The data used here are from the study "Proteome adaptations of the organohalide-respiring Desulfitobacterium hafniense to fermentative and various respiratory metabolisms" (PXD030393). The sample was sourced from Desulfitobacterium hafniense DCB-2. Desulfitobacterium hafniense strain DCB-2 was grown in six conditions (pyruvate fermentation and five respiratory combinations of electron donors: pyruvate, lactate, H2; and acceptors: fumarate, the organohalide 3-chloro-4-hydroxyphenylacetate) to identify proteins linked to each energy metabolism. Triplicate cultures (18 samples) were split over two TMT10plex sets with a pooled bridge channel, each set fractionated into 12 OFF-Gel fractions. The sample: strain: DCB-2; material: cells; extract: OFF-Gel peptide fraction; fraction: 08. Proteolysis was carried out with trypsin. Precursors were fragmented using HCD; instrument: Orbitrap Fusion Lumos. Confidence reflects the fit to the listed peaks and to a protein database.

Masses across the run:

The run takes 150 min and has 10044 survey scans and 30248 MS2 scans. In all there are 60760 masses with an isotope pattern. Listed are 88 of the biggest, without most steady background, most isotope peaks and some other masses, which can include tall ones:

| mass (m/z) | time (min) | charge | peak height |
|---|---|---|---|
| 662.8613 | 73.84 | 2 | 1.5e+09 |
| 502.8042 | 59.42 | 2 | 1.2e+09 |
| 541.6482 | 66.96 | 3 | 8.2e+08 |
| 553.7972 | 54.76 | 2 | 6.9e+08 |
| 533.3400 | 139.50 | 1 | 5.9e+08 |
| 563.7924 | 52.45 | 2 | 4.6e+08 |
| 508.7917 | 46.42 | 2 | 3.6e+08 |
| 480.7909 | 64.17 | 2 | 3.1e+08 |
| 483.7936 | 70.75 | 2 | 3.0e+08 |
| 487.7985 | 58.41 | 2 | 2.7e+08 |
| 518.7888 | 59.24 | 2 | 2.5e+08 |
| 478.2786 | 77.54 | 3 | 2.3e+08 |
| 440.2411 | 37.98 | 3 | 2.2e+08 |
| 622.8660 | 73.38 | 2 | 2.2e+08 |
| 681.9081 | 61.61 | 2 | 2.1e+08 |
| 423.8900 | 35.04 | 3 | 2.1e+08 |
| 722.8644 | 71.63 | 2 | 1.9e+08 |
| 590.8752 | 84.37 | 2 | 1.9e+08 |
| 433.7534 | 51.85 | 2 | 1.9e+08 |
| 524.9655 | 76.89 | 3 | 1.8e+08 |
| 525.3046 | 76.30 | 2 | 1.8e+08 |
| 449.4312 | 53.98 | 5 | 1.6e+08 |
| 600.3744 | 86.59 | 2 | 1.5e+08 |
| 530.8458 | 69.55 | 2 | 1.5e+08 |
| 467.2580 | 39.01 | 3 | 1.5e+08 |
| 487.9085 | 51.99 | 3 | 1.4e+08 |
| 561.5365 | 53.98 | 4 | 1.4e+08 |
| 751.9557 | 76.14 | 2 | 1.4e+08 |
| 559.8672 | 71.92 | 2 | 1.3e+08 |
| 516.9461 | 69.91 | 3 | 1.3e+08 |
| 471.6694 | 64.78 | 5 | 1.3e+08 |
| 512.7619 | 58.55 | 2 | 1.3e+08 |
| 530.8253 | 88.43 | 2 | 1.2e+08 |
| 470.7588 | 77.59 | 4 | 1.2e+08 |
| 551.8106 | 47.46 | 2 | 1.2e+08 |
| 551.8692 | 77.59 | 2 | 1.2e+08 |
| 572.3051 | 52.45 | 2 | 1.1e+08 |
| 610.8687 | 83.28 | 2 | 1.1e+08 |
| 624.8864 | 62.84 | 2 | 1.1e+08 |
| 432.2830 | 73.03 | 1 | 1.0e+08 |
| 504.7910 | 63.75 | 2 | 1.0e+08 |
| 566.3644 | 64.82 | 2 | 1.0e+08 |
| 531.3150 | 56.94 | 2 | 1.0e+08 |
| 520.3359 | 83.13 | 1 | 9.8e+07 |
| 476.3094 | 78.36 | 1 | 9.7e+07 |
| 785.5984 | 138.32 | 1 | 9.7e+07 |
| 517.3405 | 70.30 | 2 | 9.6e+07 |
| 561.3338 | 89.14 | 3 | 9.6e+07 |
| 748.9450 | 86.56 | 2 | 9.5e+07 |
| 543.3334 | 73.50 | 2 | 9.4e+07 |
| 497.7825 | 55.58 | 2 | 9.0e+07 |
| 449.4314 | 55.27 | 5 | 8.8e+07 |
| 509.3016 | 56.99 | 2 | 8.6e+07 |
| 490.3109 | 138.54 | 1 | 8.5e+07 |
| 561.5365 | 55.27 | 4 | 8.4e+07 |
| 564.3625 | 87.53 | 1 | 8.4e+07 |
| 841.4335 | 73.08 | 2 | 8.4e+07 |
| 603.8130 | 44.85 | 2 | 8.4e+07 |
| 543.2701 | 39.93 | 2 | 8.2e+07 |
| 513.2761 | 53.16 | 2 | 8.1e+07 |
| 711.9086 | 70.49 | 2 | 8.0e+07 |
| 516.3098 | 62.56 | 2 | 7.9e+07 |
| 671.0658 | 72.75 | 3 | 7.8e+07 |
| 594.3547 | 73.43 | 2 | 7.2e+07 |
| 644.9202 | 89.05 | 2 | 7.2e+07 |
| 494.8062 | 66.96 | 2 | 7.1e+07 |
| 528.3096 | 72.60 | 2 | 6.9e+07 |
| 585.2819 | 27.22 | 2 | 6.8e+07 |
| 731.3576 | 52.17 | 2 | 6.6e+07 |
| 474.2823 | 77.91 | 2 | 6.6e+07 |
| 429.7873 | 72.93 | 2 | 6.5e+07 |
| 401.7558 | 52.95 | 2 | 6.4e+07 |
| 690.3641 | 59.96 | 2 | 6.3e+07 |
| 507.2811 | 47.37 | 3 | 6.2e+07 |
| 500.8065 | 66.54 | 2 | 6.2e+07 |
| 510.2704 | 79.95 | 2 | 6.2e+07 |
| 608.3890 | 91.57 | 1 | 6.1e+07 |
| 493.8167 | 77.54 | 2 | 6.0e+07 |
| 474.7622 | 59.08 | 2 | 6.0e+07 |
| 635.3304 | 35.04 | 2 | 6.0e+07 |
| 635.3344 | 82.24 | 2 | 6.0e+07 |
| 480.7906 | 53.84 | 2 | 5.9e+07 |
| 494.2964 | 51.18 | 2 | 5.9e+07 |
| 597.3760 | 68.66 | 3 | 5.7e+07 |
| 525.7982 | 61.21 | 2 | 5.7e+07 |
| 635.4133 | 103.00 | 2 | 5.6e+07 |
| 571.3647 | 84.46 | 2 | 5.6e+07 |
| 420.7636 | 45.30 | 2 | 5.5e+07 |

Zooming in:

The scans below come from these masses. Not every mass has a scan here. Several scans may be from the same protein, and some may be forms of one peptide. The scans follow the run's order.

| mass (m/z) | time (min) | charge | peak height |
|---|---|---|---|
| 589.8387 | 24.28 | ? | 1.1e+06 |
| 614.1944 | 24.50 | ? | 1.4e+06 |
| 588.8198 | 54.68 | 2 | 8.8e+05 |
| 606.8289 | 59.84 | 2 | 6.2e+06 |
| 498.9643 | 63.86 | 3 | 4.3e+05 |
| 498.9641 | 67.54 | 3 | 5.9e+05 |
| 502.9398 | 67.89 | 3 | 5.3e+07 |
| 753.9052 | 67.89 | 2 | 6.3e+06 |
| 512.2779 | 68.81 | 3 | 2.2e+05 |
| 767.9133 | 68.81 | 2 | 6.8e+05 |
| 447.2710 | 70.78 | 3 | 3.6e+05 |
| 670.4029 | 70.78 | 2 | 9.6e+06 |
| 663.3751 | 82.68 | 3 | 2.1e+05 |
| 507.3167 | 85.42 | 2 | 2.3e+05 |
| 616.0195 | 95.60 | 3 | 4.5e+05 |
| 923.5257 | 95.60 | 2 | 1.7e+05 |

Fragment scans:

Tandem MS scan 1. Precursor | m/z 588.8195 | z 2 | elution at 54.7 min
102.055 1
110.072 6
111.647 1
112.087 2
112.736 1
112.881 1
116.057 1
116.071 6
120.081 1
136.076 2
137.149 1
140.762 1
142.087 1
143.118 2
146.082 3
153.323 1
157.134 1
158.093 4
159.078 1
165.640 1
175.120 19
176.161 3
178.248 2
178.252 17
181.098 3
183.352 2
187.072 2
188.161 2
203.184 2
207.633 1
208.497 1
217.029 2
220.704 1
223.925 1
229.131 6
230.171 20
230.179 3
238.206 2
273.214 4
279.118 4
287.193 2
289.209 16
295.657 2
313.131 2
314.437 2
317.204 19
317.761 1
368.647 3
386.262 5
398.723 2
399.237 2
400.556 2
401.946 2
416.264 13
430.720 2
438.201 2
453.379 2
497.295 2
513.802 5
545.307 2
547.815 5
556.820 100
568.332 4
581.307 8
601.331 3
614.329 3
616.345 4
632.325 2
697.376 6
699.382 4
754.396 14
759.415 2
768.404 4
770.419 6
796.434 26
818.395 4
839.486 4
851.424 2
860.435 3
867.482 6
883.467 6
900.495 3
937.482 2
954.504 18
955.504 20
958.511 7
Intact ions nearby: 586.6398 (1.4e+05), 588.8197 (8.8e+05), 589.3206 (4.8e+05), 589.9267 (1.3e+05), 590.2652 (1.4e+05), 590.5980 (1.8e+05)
Peak assignments: 175.120 (y1), 416.264 (y4), 545.307 (y5), 616.345 (y6), 860.435 (y8), 430.720 (y8++), 317.204 (b1), 632.325 (b4), 818.395 (b6), 158.093 (y1-NH3), 229.131 (y2-NH3), 399.237 (y4-NH3), 699.382 (y7-CH4SO), 796.434 (y8-CH4SO), 398.723 (y8-CH4SO++), 497.295 (b3-CH4SO), 568.332 (b4-CH4SO), 697.376 (b5-CH4SO), 754.396 (b6-CH4SO), 867.482 (b7-CH4SO), 289.209 (a1), 386.262 (a2), 556.820 (precursor-CH4SO++), 102.055 (imm. E), 112.087 (imm. R-NH3), 230.171 (intact tag)
ID: (+229.16)-SPM(+15.99)AEGLAR
Chance of being right: 99%

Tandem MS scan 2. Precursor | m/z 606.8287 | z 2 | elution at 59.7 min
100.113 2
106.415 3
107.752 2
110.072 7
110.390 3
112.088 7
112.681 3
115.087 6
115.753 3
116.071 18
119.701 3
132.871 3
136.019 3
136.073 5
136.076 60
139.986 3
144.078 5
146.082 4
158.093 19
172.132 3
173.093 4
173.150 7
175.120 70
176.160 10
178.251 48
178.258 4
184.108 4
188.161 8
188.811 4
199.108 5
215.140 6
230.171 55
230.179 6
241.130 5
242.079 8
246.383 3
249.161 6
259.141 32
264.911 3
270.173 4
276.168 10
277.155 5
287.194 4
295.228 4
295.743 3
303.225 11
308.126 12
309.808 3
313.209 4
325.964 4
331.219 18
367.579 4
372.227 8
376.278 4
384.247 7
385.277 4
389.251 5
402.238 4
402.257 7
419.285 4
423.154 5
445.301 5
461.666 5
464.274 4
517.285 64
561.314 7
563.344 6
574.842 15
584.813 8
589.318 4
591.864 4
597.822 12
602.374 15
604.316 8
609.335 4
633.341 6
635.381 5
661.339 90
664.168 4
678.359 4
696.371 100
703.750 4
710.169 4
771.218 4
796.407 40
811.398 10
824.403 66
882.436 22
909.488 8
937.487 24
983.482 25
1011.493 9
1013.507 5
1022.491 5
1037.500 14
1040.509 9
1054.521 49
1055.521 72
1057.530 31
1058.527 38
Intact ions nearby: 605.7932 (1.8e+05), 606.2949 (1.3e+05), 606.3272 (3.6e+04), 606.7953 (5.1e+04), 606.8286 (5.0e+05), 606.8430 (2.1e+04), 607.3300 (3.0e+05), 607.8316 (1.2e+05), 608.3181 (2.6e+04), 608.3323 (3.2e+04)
Peak assignments: 175.120 (y1), 276.168 (y2), 389.251 (y3), 609.335 (y5), 696.371 (y6), 811.398 (y7), 882.436 (y8), 331.219 (b1), 402.257 (b2), 517.285 (b3), 604.316 (b4), 661.339 (b5), 824.403 (b6), 937.487 (b7), 158.093 (y1-NH3), 259.141 (y2-NH3), 372.227 (y3-NH3), 678.359 (y6-H2O), 384.247 (b2-H2O), 303.225 (a1), 633.341 (a5), 796.407 (a6), 909.488 (a7), 597.822 (precursor-H2O++), 215.140 (internal-LT), 249.161 (internal-YL-CO), 277.155 (internal-YL), 308.126 (internal-SGY), 423.154 (internal-DSGY), 112.088 (imm. R-NH3), 136.076 (imm. Y), 230.171 (intact tag)
ID: (+229.16)-TADSGYLTR
Chance of being right: 99%

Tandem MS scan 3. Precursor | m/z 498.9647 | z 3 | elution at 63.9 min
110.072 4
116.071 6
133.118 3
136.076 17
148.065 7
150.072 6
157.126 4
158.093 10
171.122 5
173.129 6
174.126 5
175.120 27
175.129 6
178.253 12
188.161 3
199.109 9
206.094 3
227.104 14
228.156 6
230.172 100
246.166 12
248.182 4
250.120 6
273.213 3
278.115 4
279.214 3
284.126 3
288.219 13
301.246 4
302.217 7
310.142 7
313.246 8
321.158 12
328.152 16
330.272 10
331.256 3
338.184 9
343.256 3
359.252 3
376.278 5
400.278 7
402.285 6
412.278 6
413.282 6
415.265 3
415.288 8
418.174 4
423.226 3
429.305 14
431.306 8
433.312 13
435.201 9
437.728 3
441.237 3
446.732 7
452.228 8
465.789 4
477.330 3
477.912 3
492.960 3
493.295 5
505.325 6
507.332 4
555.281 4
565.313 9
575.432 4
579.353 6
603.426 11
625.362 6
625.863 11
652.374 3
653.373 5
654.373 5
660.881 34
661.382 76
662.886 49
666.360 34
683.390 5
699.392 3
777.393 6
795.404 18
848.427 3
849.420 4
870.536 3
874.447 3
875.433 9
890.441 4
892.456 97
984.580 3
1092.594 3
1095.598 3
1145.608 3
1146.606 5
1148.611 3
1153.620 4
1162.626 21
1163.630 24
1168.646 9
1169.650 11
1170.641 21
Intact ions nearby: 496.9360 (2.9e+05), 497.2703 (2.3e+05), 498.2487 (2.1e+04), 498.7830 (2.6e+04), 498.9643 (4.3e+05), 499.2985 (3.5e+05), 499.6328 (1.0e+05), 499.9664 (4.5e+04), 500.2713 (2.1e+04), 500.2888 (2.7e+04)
Peak assignments: 175.120 (y1), 338.184 (y2), 452.228 (y3), 565.313 (y4), 666.360 (y5), 795.404 (y6), 415.265 (b3++), 465.789 (b4++), 579.353 (b6++), 660.881 (b7++), 158.093 (y1-NH3), 321.158 (y2-NH3), 435.201 (y3-NH3), 777.393 (y6-H2O), 890.441 (y7-H2O), 652.374 (b7-NH3++), 492.960 (precursor-H2O+++), 136.076 (imm. Y), 230.172 (intact tag), 493.295 (precursor-H2O+++ M+1)
ID: (+229.16)-K(+229.16)P(+15.99)ETINYR
Chance of being right: 90%

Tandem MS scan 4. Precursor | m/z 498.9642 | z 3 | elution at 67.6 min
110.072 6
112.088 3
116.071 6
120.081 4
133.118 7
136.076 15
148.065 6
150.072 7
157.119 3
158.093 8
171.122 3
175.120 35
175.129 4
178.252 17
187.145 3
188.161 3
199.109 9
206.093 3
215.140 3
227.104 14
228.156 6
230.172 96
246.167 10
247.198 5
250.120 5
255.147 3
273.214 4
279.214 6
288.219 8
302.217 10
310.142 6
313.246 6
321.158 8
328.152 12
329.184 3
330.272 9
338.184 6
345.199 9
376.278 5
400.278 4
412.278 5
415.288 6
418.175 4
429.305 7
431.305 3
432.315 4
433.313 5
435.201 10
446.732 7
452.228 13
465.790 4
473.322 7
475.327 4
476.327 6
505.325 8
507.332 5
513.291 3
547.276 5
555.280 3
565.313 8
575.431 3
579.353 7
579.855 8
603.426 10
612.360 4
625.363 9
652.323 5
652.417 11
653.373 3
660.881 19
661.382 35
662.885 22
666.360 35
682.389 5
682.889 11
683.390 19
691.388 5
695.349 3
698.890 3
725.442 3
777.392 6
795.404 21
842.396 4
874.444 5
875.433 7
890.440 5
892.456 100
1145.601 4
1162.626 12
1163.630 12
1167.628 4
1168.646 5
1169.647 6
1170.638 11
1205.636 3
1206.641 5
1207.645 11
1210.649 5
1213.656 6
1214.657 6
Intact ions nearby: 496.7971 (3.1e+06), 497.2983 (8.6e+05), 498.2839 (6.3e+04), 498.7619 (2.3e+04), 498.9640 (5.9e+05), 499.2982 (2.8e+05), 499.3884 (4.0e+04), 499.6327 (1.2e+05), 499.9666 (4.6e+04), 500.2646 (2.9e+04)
The same precursor as scan 3, but 4 min later. Recurring here: scan 3's b6++, b7++, y1, y2, y3, y4, y5 and y6.
Peak assignments: 175.120 (y1), 338.184 (y2), 452.228 (y3), 565.313 (y4), 666.360 (y5), 795.404 (y6), 465.790 (b4++), 579.353 (b6++), 660.881 (b7++), 158.093 (y1-NH3), 321.158 (y2-NH3), 435.201 (y3-NH3), 777.392 (y6-H2O), 890.440 (y7-H2O), 329.184 (internal-TIN), 112.088 (imm. R-NH3), 136.076 (imm. Y), 230.172 (intact tag), 579.855 (b6++ M+1)
ID: (+229.16)-K(+229.16)P(+15.99)ETINYR
Chance of being right: 90%

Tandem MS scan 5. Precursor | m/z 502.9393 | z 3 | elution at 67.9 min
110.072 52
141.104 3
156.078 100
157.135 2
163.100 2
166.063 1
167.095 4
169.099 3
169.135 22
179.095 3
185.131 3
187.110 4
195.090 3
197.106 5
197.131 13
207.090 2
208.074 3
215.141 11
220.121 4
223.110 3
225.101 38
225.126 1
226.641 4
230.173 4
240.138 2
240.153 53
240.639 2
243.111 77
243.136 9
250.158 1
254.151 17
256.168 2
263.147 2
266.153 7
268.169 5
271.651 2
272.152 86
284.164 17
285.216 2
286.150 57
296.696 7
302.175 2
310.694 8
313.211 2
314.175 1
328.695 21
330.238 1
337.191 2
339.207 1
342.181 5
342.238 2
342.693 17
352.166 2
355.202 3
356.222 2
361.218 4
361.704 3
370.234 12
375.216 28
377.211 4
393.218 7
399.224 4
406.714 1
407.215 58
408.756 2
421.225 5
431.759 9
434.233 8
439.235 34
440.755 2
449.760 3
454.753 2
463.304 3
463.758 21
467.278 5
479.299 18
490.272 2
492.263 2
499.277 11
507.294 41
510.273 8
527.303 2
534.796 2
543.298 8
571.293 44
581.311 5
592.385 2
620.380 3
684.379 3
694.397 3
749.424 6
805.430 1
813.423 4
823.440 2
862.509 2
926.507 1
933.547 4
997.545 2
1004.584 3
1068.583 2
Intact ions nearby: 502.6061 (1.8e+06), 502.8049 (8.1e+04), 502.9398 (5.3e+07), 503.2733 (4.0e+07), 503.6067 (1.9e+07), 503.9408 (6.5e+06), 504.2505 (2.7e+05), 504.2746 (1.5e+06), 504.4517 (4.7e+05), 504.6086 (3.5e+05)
Peak assignments: 156.078 (y1), 243.111 (y2), 342.181 (y3), 439.235 (y4), 220.121 (y4++), 510.273 (y5), 581.311 (y6), 694.397 (y7), 823.440 (y8), 377.211 (b1), 434.233 (b2), 571.293 (b3), 286.150 (b3++), 684.379 (b4), 342.693 (b4++), 813.423 (b5), 407.215 (b5++), 926.507 (b6), 463.758 (b6++), 997.545 (b7), 499.277 (b7++), 1068.583 (b8), 534.796 (b8++), 225.101 (y2-H2O), 421.225 (y4-H2O), 492.263 (y5-H2O), 805.430 (y8-H2O), 370.234 (b2-CH4SO), 507.294 (b3-CH4SO), 620.380 (b4-CH4SO), 749.424 (b5-CH4SO), 862.509 (b6-CH4SO), 454.753 (b6-H2O++), 933.547 (b7-CH4SO), 490.272 (b7-H2O++), 1004.584 (b8-CH4SO), 543.298 (a3), 141.104 (internal-AP-CO), 157.135 (internal-LA-CO), 167.095 (internal-GH-CO), 169.099 (internal-AP), 169.135 (internal-PV-CO), 185.131 (internal-LA), 187.110 (internal-VS), 195.090 (internal-GH), 197.131 (internal-PV), 215.141 (internal-IE-CO), 225.126 (internal-IE-H2O), 240.138 (internal-AAP), 243.136 (internal-IE), 256.168 (internal-LAA), 266.153 (internal-PVS-H2O), 268.169 (internal-APV), 284.164 (internal-PVS), 314.175 (internal-ELA), 339.207 (internal-AAPV), 355.202 (internal-APVS), 356.222 (internal-IEL), 110.072 (imm. H), 230.173 (intact tag)
ID: (+229.16)-M(+15.99)GHIELAAPVSH
Chance of being right: 99%

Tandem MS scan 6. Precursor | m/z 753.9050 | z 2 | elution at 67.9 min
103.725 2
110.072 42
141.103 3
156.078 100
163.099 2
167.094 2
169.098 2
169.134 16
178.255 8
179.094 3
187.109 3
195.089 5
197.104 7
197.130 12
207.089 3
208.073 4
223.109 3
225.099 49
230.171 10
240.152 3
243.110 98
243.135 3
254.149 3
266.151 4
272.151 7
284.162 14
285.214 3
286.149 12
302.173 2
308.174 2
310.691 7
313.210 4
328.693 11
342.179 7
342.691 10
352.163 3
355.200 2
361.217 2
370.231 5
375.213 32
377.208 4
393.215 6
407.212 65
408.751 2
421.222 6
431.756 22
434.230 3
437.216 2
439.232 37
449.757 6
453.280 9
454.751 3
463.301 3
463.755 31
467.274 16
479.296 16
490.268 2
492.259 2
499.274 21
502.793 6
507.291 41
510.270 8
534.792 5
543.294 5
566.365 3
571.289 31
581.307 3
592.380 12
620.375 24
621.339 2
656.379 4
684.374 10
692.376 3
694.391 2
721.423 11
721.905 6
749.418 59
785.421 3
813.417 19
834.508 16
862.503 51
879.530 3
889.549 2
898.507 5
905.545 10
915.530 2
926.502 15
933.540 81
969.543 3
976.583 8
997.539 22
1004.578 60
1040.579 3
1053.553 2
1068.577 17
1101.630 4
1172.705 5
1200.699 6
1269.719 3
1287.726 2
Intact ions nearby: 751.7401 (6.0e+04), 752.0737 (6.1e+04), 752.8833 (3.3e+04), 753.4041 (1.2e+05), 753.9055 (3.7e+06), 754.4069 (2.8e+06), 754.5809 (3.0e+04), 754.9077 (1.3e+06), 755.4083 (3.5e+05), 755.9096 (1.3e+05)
Same neutral mass as scan 5, at another charge and at about the same time. Shared peaks include that scan's b8++, y1, y2, y3, y4, y5, y6 and y7.
Peak assignments: 156.078 (y1), 243.110 (y2), 342.179 (y3), 439.232 (y4), 510.270 (y5), 581.307 (y6), 694.391 (y7), 377.208 (b1), 434.230 (b2), 571.289 (b3), 684.374 (b4), 813.417 (b5), 926.502 (b6), 463.755 (b6++), 997.539 (b7), 499.274 (b7++), 1068.577 (b8), 534.792 (b8++), 225.099 (y2-H2O), 421.222 (y4-H2O), 492.259 (y5-H2O), 370.231 (b2-CH4SO), 507.291 (b3-CH4SO), 620.375 (b4-CH4SO), 749.418 (b5-CH4SO), 862.503 (b6-CH4SO), 454.751 (b6-H2O++), 933.540 (b7-CH4SO), 490.268 (b7-H2O++), 1004.578 (b8-CH4SO), 1101.630 (b9-CH4SO), 1200.699 (b10-CH4SO), 1287.726 (b11-CH4SO), 543.294 (a3), 656.379 (a4), 785.421 (a5), 898.507 (a6), 969.543 (a7), 1040.579 (a8), 721.905 (precursor-CH4SO++), 141.103 (internal-AP-CO), 167.094 (internal-GH-CO), 169.098 (internal-AP), 169.134 (internal-PV-CO), 187.109 (internal-VS), 195.089 (internal-GH), 197.130 (internal-PV), 243.135 (internal-IE), 266.151 (internal-PVS-H2O), 284.162 (internal-PVS), 308.174 (internal-GHI), 355.200 (internal-APVS), 437.216 (internal-GHIE), 110.072 (imm. H), 230.171 (intact tag)
ID: (+229.16)-M(+15.99)GHIELAAPVSH
Chance of being right: 99%

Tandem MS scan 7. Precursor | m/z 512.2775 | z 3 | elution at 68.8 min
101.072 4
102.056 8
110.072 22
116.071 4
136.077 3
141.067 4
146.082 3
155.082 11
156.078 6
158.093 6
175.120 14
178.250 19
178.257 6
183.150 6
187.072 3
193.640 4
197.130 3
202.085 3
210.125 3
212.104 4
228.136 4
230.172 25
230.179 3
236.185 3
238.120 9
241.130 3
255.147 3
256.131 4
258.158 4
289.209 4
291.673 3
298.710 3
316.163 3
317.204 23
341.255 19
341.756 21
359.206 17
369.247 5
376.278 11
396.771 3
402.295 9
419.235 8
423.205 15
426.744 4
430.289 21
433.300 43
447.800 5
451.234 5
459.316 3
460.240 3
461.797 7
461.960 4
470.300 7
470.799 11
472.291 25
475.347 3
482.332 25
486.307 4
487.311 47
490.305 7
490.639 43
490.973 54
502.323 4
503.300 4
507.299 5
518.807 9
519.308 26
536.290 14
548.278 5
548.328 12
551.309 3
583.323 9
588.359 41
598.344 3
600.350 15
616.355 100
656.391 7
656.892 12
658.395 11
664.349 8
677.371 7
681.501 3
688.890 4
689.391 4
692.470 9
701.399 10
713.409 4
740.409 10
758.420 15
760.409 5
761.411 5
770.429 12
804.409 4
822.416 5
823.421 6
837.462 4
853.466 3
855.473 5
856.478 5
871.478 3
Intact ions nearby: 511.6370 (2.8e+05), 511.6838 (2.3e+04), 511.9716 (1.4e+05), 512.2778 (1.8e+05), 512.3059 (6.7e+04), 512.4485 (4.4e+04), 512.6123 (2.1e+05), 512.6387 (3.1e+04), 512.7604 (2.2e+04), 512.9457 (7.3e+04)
Peak assignments: 175.120 (y1), 423.205 (y3), 212.104 (y3++), 536.290 (y4), 664.349 (y5), 822.416 (y7), 460.240 (y8++), 317.204 (b1), 430.289 (b2), 487.311 (b3), 616.355 (b4), 713.409 (b5), 770.429 (b6), 871.478 (b7), 158.093 (y1-NH3), 258.158 (y2-CH4SO), 359.206 (y3-CH4SO), 472.291 (y4-CH4SO), 600.350 (y5-CH4SO), 701.399 (y6-CH4SO), 758.420 (y7-CH4SO), 804.409 (y7-H2O), 855.473 (y8-CH4SO), 451.234 (y8-H2O++), 598.344 (b4-H2O), 853.466 (b7-H2O), 289.209 (a1), 402.295 (a2), 459.316 (a3), 588.359 (a4), 238.120 (internal-PGT-H2O), 256.131 (internal-PGT), 101.072 (imm. Q), 102.056 (imm. E), 230.172 (intact tag), 856.478 (y8-CH4SO M+1)
ID: (+229.16)-SIGEPGTQLTM(+15.99)R
Chance of being right: 99%

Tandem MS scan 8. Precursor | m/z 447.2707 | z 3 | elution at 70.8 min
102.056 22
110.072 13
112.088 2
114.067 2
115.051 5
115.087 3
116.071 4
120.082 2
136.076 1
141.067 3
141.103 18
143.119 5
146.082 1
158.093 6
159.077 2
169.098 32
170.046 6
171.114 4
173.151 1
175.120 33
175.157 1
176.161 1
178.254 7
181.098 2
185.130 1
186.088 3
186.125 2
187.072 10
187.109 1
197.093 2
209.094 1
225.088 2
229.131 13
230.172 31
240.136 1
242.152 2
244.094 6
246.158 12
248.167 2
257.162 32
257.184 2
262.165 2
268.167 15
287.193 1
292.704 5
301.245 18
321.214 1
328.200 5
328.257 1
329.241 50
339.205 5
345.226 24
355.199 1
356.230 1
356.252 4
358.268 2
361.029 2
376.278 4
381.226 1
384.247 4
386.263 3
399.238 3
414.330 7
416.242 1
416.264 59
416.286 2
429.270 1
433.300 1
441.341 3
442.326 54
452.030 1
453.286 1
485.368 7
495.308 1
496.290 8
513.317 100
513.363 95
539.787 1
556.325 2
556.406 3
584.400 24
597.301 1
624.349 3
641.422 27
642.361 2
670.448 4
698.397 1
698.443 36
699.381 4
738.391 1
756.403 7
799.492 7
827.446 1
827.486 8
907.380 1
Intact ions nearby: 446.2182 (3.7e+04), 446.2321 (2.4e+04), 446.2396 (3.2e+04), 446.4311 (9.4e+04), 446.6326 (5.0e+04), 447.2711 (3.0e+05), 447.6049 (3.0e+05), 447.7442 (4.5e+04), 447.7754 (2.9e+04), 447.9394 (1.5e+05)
Peak assignments: 175.120 (y1), 246.158 (y2), 345.226 (y3), 416.264 (y4), 513.317 (y5), 257.162 (y5++), 642.361 (y6), 699.381 (y7), 756.403 (y8), 827.446 (y9), 329.241 (b1), 442.326 (b2), 513.363 (b3), 584.400 (b4), 641.422 (b5), 698.443 (b6), 827.486 (b7), 158.093 (y1-NH3), 229.131 (y2-NH3), 328.200 (y3-NH3), 399.238 (y4-NH3), 496.290 (y5-NH3), 624.349 (y6-H2O), 738.391 (y8-H2O), 301.245 (a1), 414.330 (a2), 485.368 (a3), 556.406 (a4), 670.448 (a6), 799.492 (a7), 115.051 (internal-GG), 141.103 (internal-PA-CO), 143.119 (internal-AV-CO), 159.077 (internal-GE-CO), 169.098 (internal-PA), 171.114 (internal-AV), 185.130 (internal-IA), 186.088 (internal-AGG), 187.072 (internal-GE), 242.152 (internal-AVA), 244.094 (internal-GGE), 268.167 (internal-PAV), 339.205 (internal-PAVA), 102.056 (imm. E), 112.088 (imm. R-NH3), 230.172 (intact tag)
ID: (+229.16)-VIAAGGEPAVAR
Chance of being right: 99%

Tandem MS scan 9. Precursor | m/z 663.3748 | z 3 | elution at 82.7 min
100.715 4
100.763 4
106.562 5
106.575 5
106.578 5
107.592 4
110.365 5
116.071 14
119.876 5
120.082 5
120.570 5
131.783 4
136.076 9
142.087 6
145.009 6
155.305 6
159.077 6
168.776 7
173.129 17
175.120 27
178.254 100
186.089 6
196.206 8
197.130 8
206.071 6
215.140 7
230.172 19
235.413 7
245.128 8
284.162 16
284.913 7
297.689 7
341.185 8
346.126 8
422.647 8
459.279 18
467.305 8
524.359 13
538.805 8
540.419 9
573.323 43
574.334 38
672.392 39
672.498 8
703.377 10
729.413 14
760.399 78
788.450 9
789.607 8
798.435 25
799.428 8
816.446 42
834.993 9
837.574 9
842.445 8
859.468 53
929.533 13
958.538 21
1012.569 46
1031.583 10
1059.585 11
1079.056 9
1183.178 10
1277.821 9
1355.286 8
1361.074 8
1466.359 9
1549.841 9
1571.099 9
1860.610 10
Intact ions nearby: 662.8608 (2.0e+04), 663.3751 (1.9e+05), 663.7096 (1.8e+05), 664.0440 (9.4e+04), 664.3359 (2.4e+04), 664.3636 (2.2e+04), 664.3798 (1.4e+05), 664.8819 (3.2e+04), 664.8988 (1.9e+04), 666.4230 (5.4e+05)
Peak assignments: 175.120 (y1), 574.334 (y5), 703.377 (y6), 760.399 (y7), 859.468 (y8), 958.538 (y9), 1059.585 (y10), 459.279 (b2), 573.323 (b3), 672.392 (b4), 729.413 (b5), 816.446 (b6), 929.533 (b7), 842.445 (y8-NH3), 798.435 (b6-H2O), 1012.569 (b8-H2O), 788.450 (a6), 186.089 (internal-GQ), 197.130 (internal-LT-H2O), 215.140 (internal-LT), 230.172 (intact tag)
ID: (+229.16)-TQNVGSLTVVGEGQTLR
Chance of being right: 99%

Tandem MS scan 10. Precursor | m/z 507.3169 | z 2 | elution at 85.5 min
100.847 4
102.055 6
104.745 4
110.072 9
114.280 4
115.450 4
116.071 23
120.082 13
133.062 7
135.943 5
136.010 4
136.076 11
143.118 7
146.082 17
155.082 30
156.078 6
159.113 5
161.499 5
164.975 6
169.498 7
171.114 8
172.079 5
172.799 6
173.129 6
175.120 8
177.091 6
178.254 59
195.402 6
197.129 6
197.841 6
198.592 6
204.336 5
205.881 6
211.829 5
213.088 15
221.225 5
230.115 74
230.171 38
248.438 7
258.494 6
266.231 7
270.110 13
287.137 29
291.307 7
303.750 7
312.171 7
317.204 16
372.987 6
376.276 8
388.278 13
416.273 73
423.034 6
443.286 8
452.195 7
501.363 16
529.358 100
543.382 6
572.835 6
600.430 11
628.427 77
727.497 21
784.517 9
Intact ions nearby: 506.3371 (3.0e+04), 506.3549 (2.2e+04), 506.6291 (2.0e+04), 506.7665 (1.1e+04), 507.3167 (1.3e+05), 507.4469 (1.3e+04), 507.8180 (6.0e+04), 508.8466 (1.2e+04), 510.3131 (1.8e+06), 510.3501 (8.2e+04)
Peak assignments: 133.062 (y1), 230.115 (y2), 287.137 (y3), 317.204 (b1), 416.273 (b2), 529.358 (b3), 628.427 (b4), 727.497 (b5), 784.517 (b6), 213.088 (y2-NH3), 270.110 (y3-NH3), 388.278 (a2), 501.363 (a3), 600.430 (a4), 155.082 (internal-GP), 230.171 (intact tag)
ID: (+229.16)-SVIVVGPN
Chance of being right: 99%

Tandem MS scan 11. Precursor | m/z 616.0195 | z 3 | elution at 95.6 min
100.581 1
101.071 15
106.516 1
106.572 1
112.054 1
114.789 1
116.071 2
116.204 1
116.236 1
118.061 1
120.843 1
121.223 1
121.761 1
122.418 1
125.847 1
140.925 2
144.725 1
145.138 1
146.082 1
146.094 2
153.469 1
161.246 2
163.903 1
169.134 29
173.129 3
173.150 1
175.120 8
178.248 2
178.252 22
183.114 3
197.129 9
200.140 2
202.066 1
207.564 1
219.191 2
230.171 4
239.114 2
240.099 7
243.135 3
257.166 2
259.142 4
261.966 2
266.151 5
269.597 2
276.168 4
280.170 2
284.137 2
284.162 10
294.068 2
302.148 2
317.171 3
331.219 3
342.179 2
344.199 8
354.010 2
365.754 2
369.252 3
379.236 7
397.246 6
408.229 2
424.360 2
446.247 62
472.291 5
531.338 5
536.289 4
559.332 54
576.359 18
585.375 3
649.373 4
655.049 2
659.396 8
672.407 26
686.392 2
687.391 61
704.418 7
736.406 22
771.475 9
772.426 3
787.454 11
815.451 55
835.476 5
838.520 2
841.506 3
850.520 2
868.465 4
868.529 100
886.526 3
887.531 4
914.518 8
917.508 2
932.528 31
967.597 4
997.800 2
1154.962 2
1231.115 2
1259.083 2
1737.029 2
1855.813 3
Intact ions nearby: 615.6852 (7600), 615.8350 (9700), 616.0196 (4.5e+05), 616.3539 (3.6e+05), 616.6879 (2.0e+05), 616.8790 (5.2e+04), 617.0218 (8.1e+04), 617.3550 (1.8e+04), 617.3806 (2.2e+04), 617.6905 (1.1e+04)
Peak assignments: 175.120 (y1), 276.168 (y2), 536.289 (y4), 649.373 (y5), 736.406 (y6), 835.476 (y7), 932.528 (y8), 331.219 (b1), 446.247 (b2), 559.332 (b3), 687.391 (b4), 815.451 (b5), 914.518 (b6), 259.142 (y2-NH3), 472.291 (y4-CH4SO), 585.375 (y5-CH4SO), 672.407 (y6-CH4SO), 771.475 (y7-CH4SO), 868.529 (y8-CH4SO), 967.597 (y9-CH4SO), 531.338 (a3), 659.396 (a4), 787.454 (a5), 886.526 (a6), 169.134 (internal-VP-CO), 197.129 (internal-VP), 266.151 (internal-PVS-H2O), 284.162 (internal-PVS), 397.246 (internal-PVSI), 101.071 (imm. Q), 230.171 (intact tag)
ID: (+229.16)-TDLQQVPVSIIM(+15.99)TR
Chance of being right: 99%

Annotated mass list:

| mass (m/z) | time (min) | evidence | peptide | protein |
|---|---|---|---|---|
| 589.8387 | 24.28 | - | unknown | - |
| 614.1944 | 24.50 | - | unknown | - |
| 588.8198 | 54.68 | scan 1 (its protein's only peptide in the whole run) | (+229.16)-SPM(+15.99)AEGLAR | Protein tyrosine phosphatase (B8FZ72) (rests on one peptide) |
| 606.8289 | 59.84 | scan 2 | (+229.16)-TADSGYLTR | rpoC |
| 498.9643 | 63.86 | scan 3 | (+229.16)-K(+229.16)P(+15.99)ETINYR | rpoC |
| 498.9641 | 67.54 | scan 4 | (+229.16)-K(+229.16)P(+15.99)ETINYR | rpoC |
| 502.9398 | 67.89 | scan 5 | (+229.16)-M(+15.99)GHIELAAPVSH | rpoC |
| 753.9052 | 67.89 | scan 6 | (+229.16)-M(+15.99)GHIELAAPVSH | rpoC |
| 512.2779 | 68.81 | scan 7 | (+229.16)-SIGEPGTQLTM(+15.99)R | rpoC |
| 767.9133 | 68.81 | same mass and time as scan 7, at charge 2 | (+229.16)-SIGEPGTQLTM(+15.99)R | rpoC |
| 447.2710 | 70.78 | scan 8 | (+229.16)-VIAAGGEPAVAR | rpoC |
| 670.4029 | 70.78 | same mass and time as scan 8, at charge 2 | (+229.16)-VIAAGGEPAVAR | rpoC |
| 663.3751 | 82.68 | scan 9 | (+229.16)-TQNVGSLTVVGEGQTLR | Helix-turn-helix type 11 domain protein (B8FUI9) |
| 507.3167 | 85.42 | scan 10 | (+229.16)-SVIVVGPN | rpoC |
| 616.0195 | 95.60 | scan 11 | (+229.16)-TDLQQVPVSIIM(+15.99)TR | Helix-turn-helix type 11 domain protein (B8FUI9) |
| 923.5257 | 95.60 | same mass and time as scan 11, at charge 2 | (+229.16)-TDLQQVPVSIIM(+15.99)TR | Helix-turn-helix type 11 domain protein (B8FUI9) |

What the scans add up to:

- Scans 2, 3, 4, 5, 6, 7, 8 and 10: 6 peptides of DNA-directed RNA polymerase subunit beta' (rpoC, Q250N9). These scans cover residues 36-43, 98-109, 348-355, 756-764, 887-898 and 1066-1077 of its 1161 residues.
- Scans 9 and 11: 2 peptides of Helix-turn-helix type 11 domain protein (Dhaf_4253, B8FUI9). These scans cover residues 102-118 and 134-147 of its 215 residues.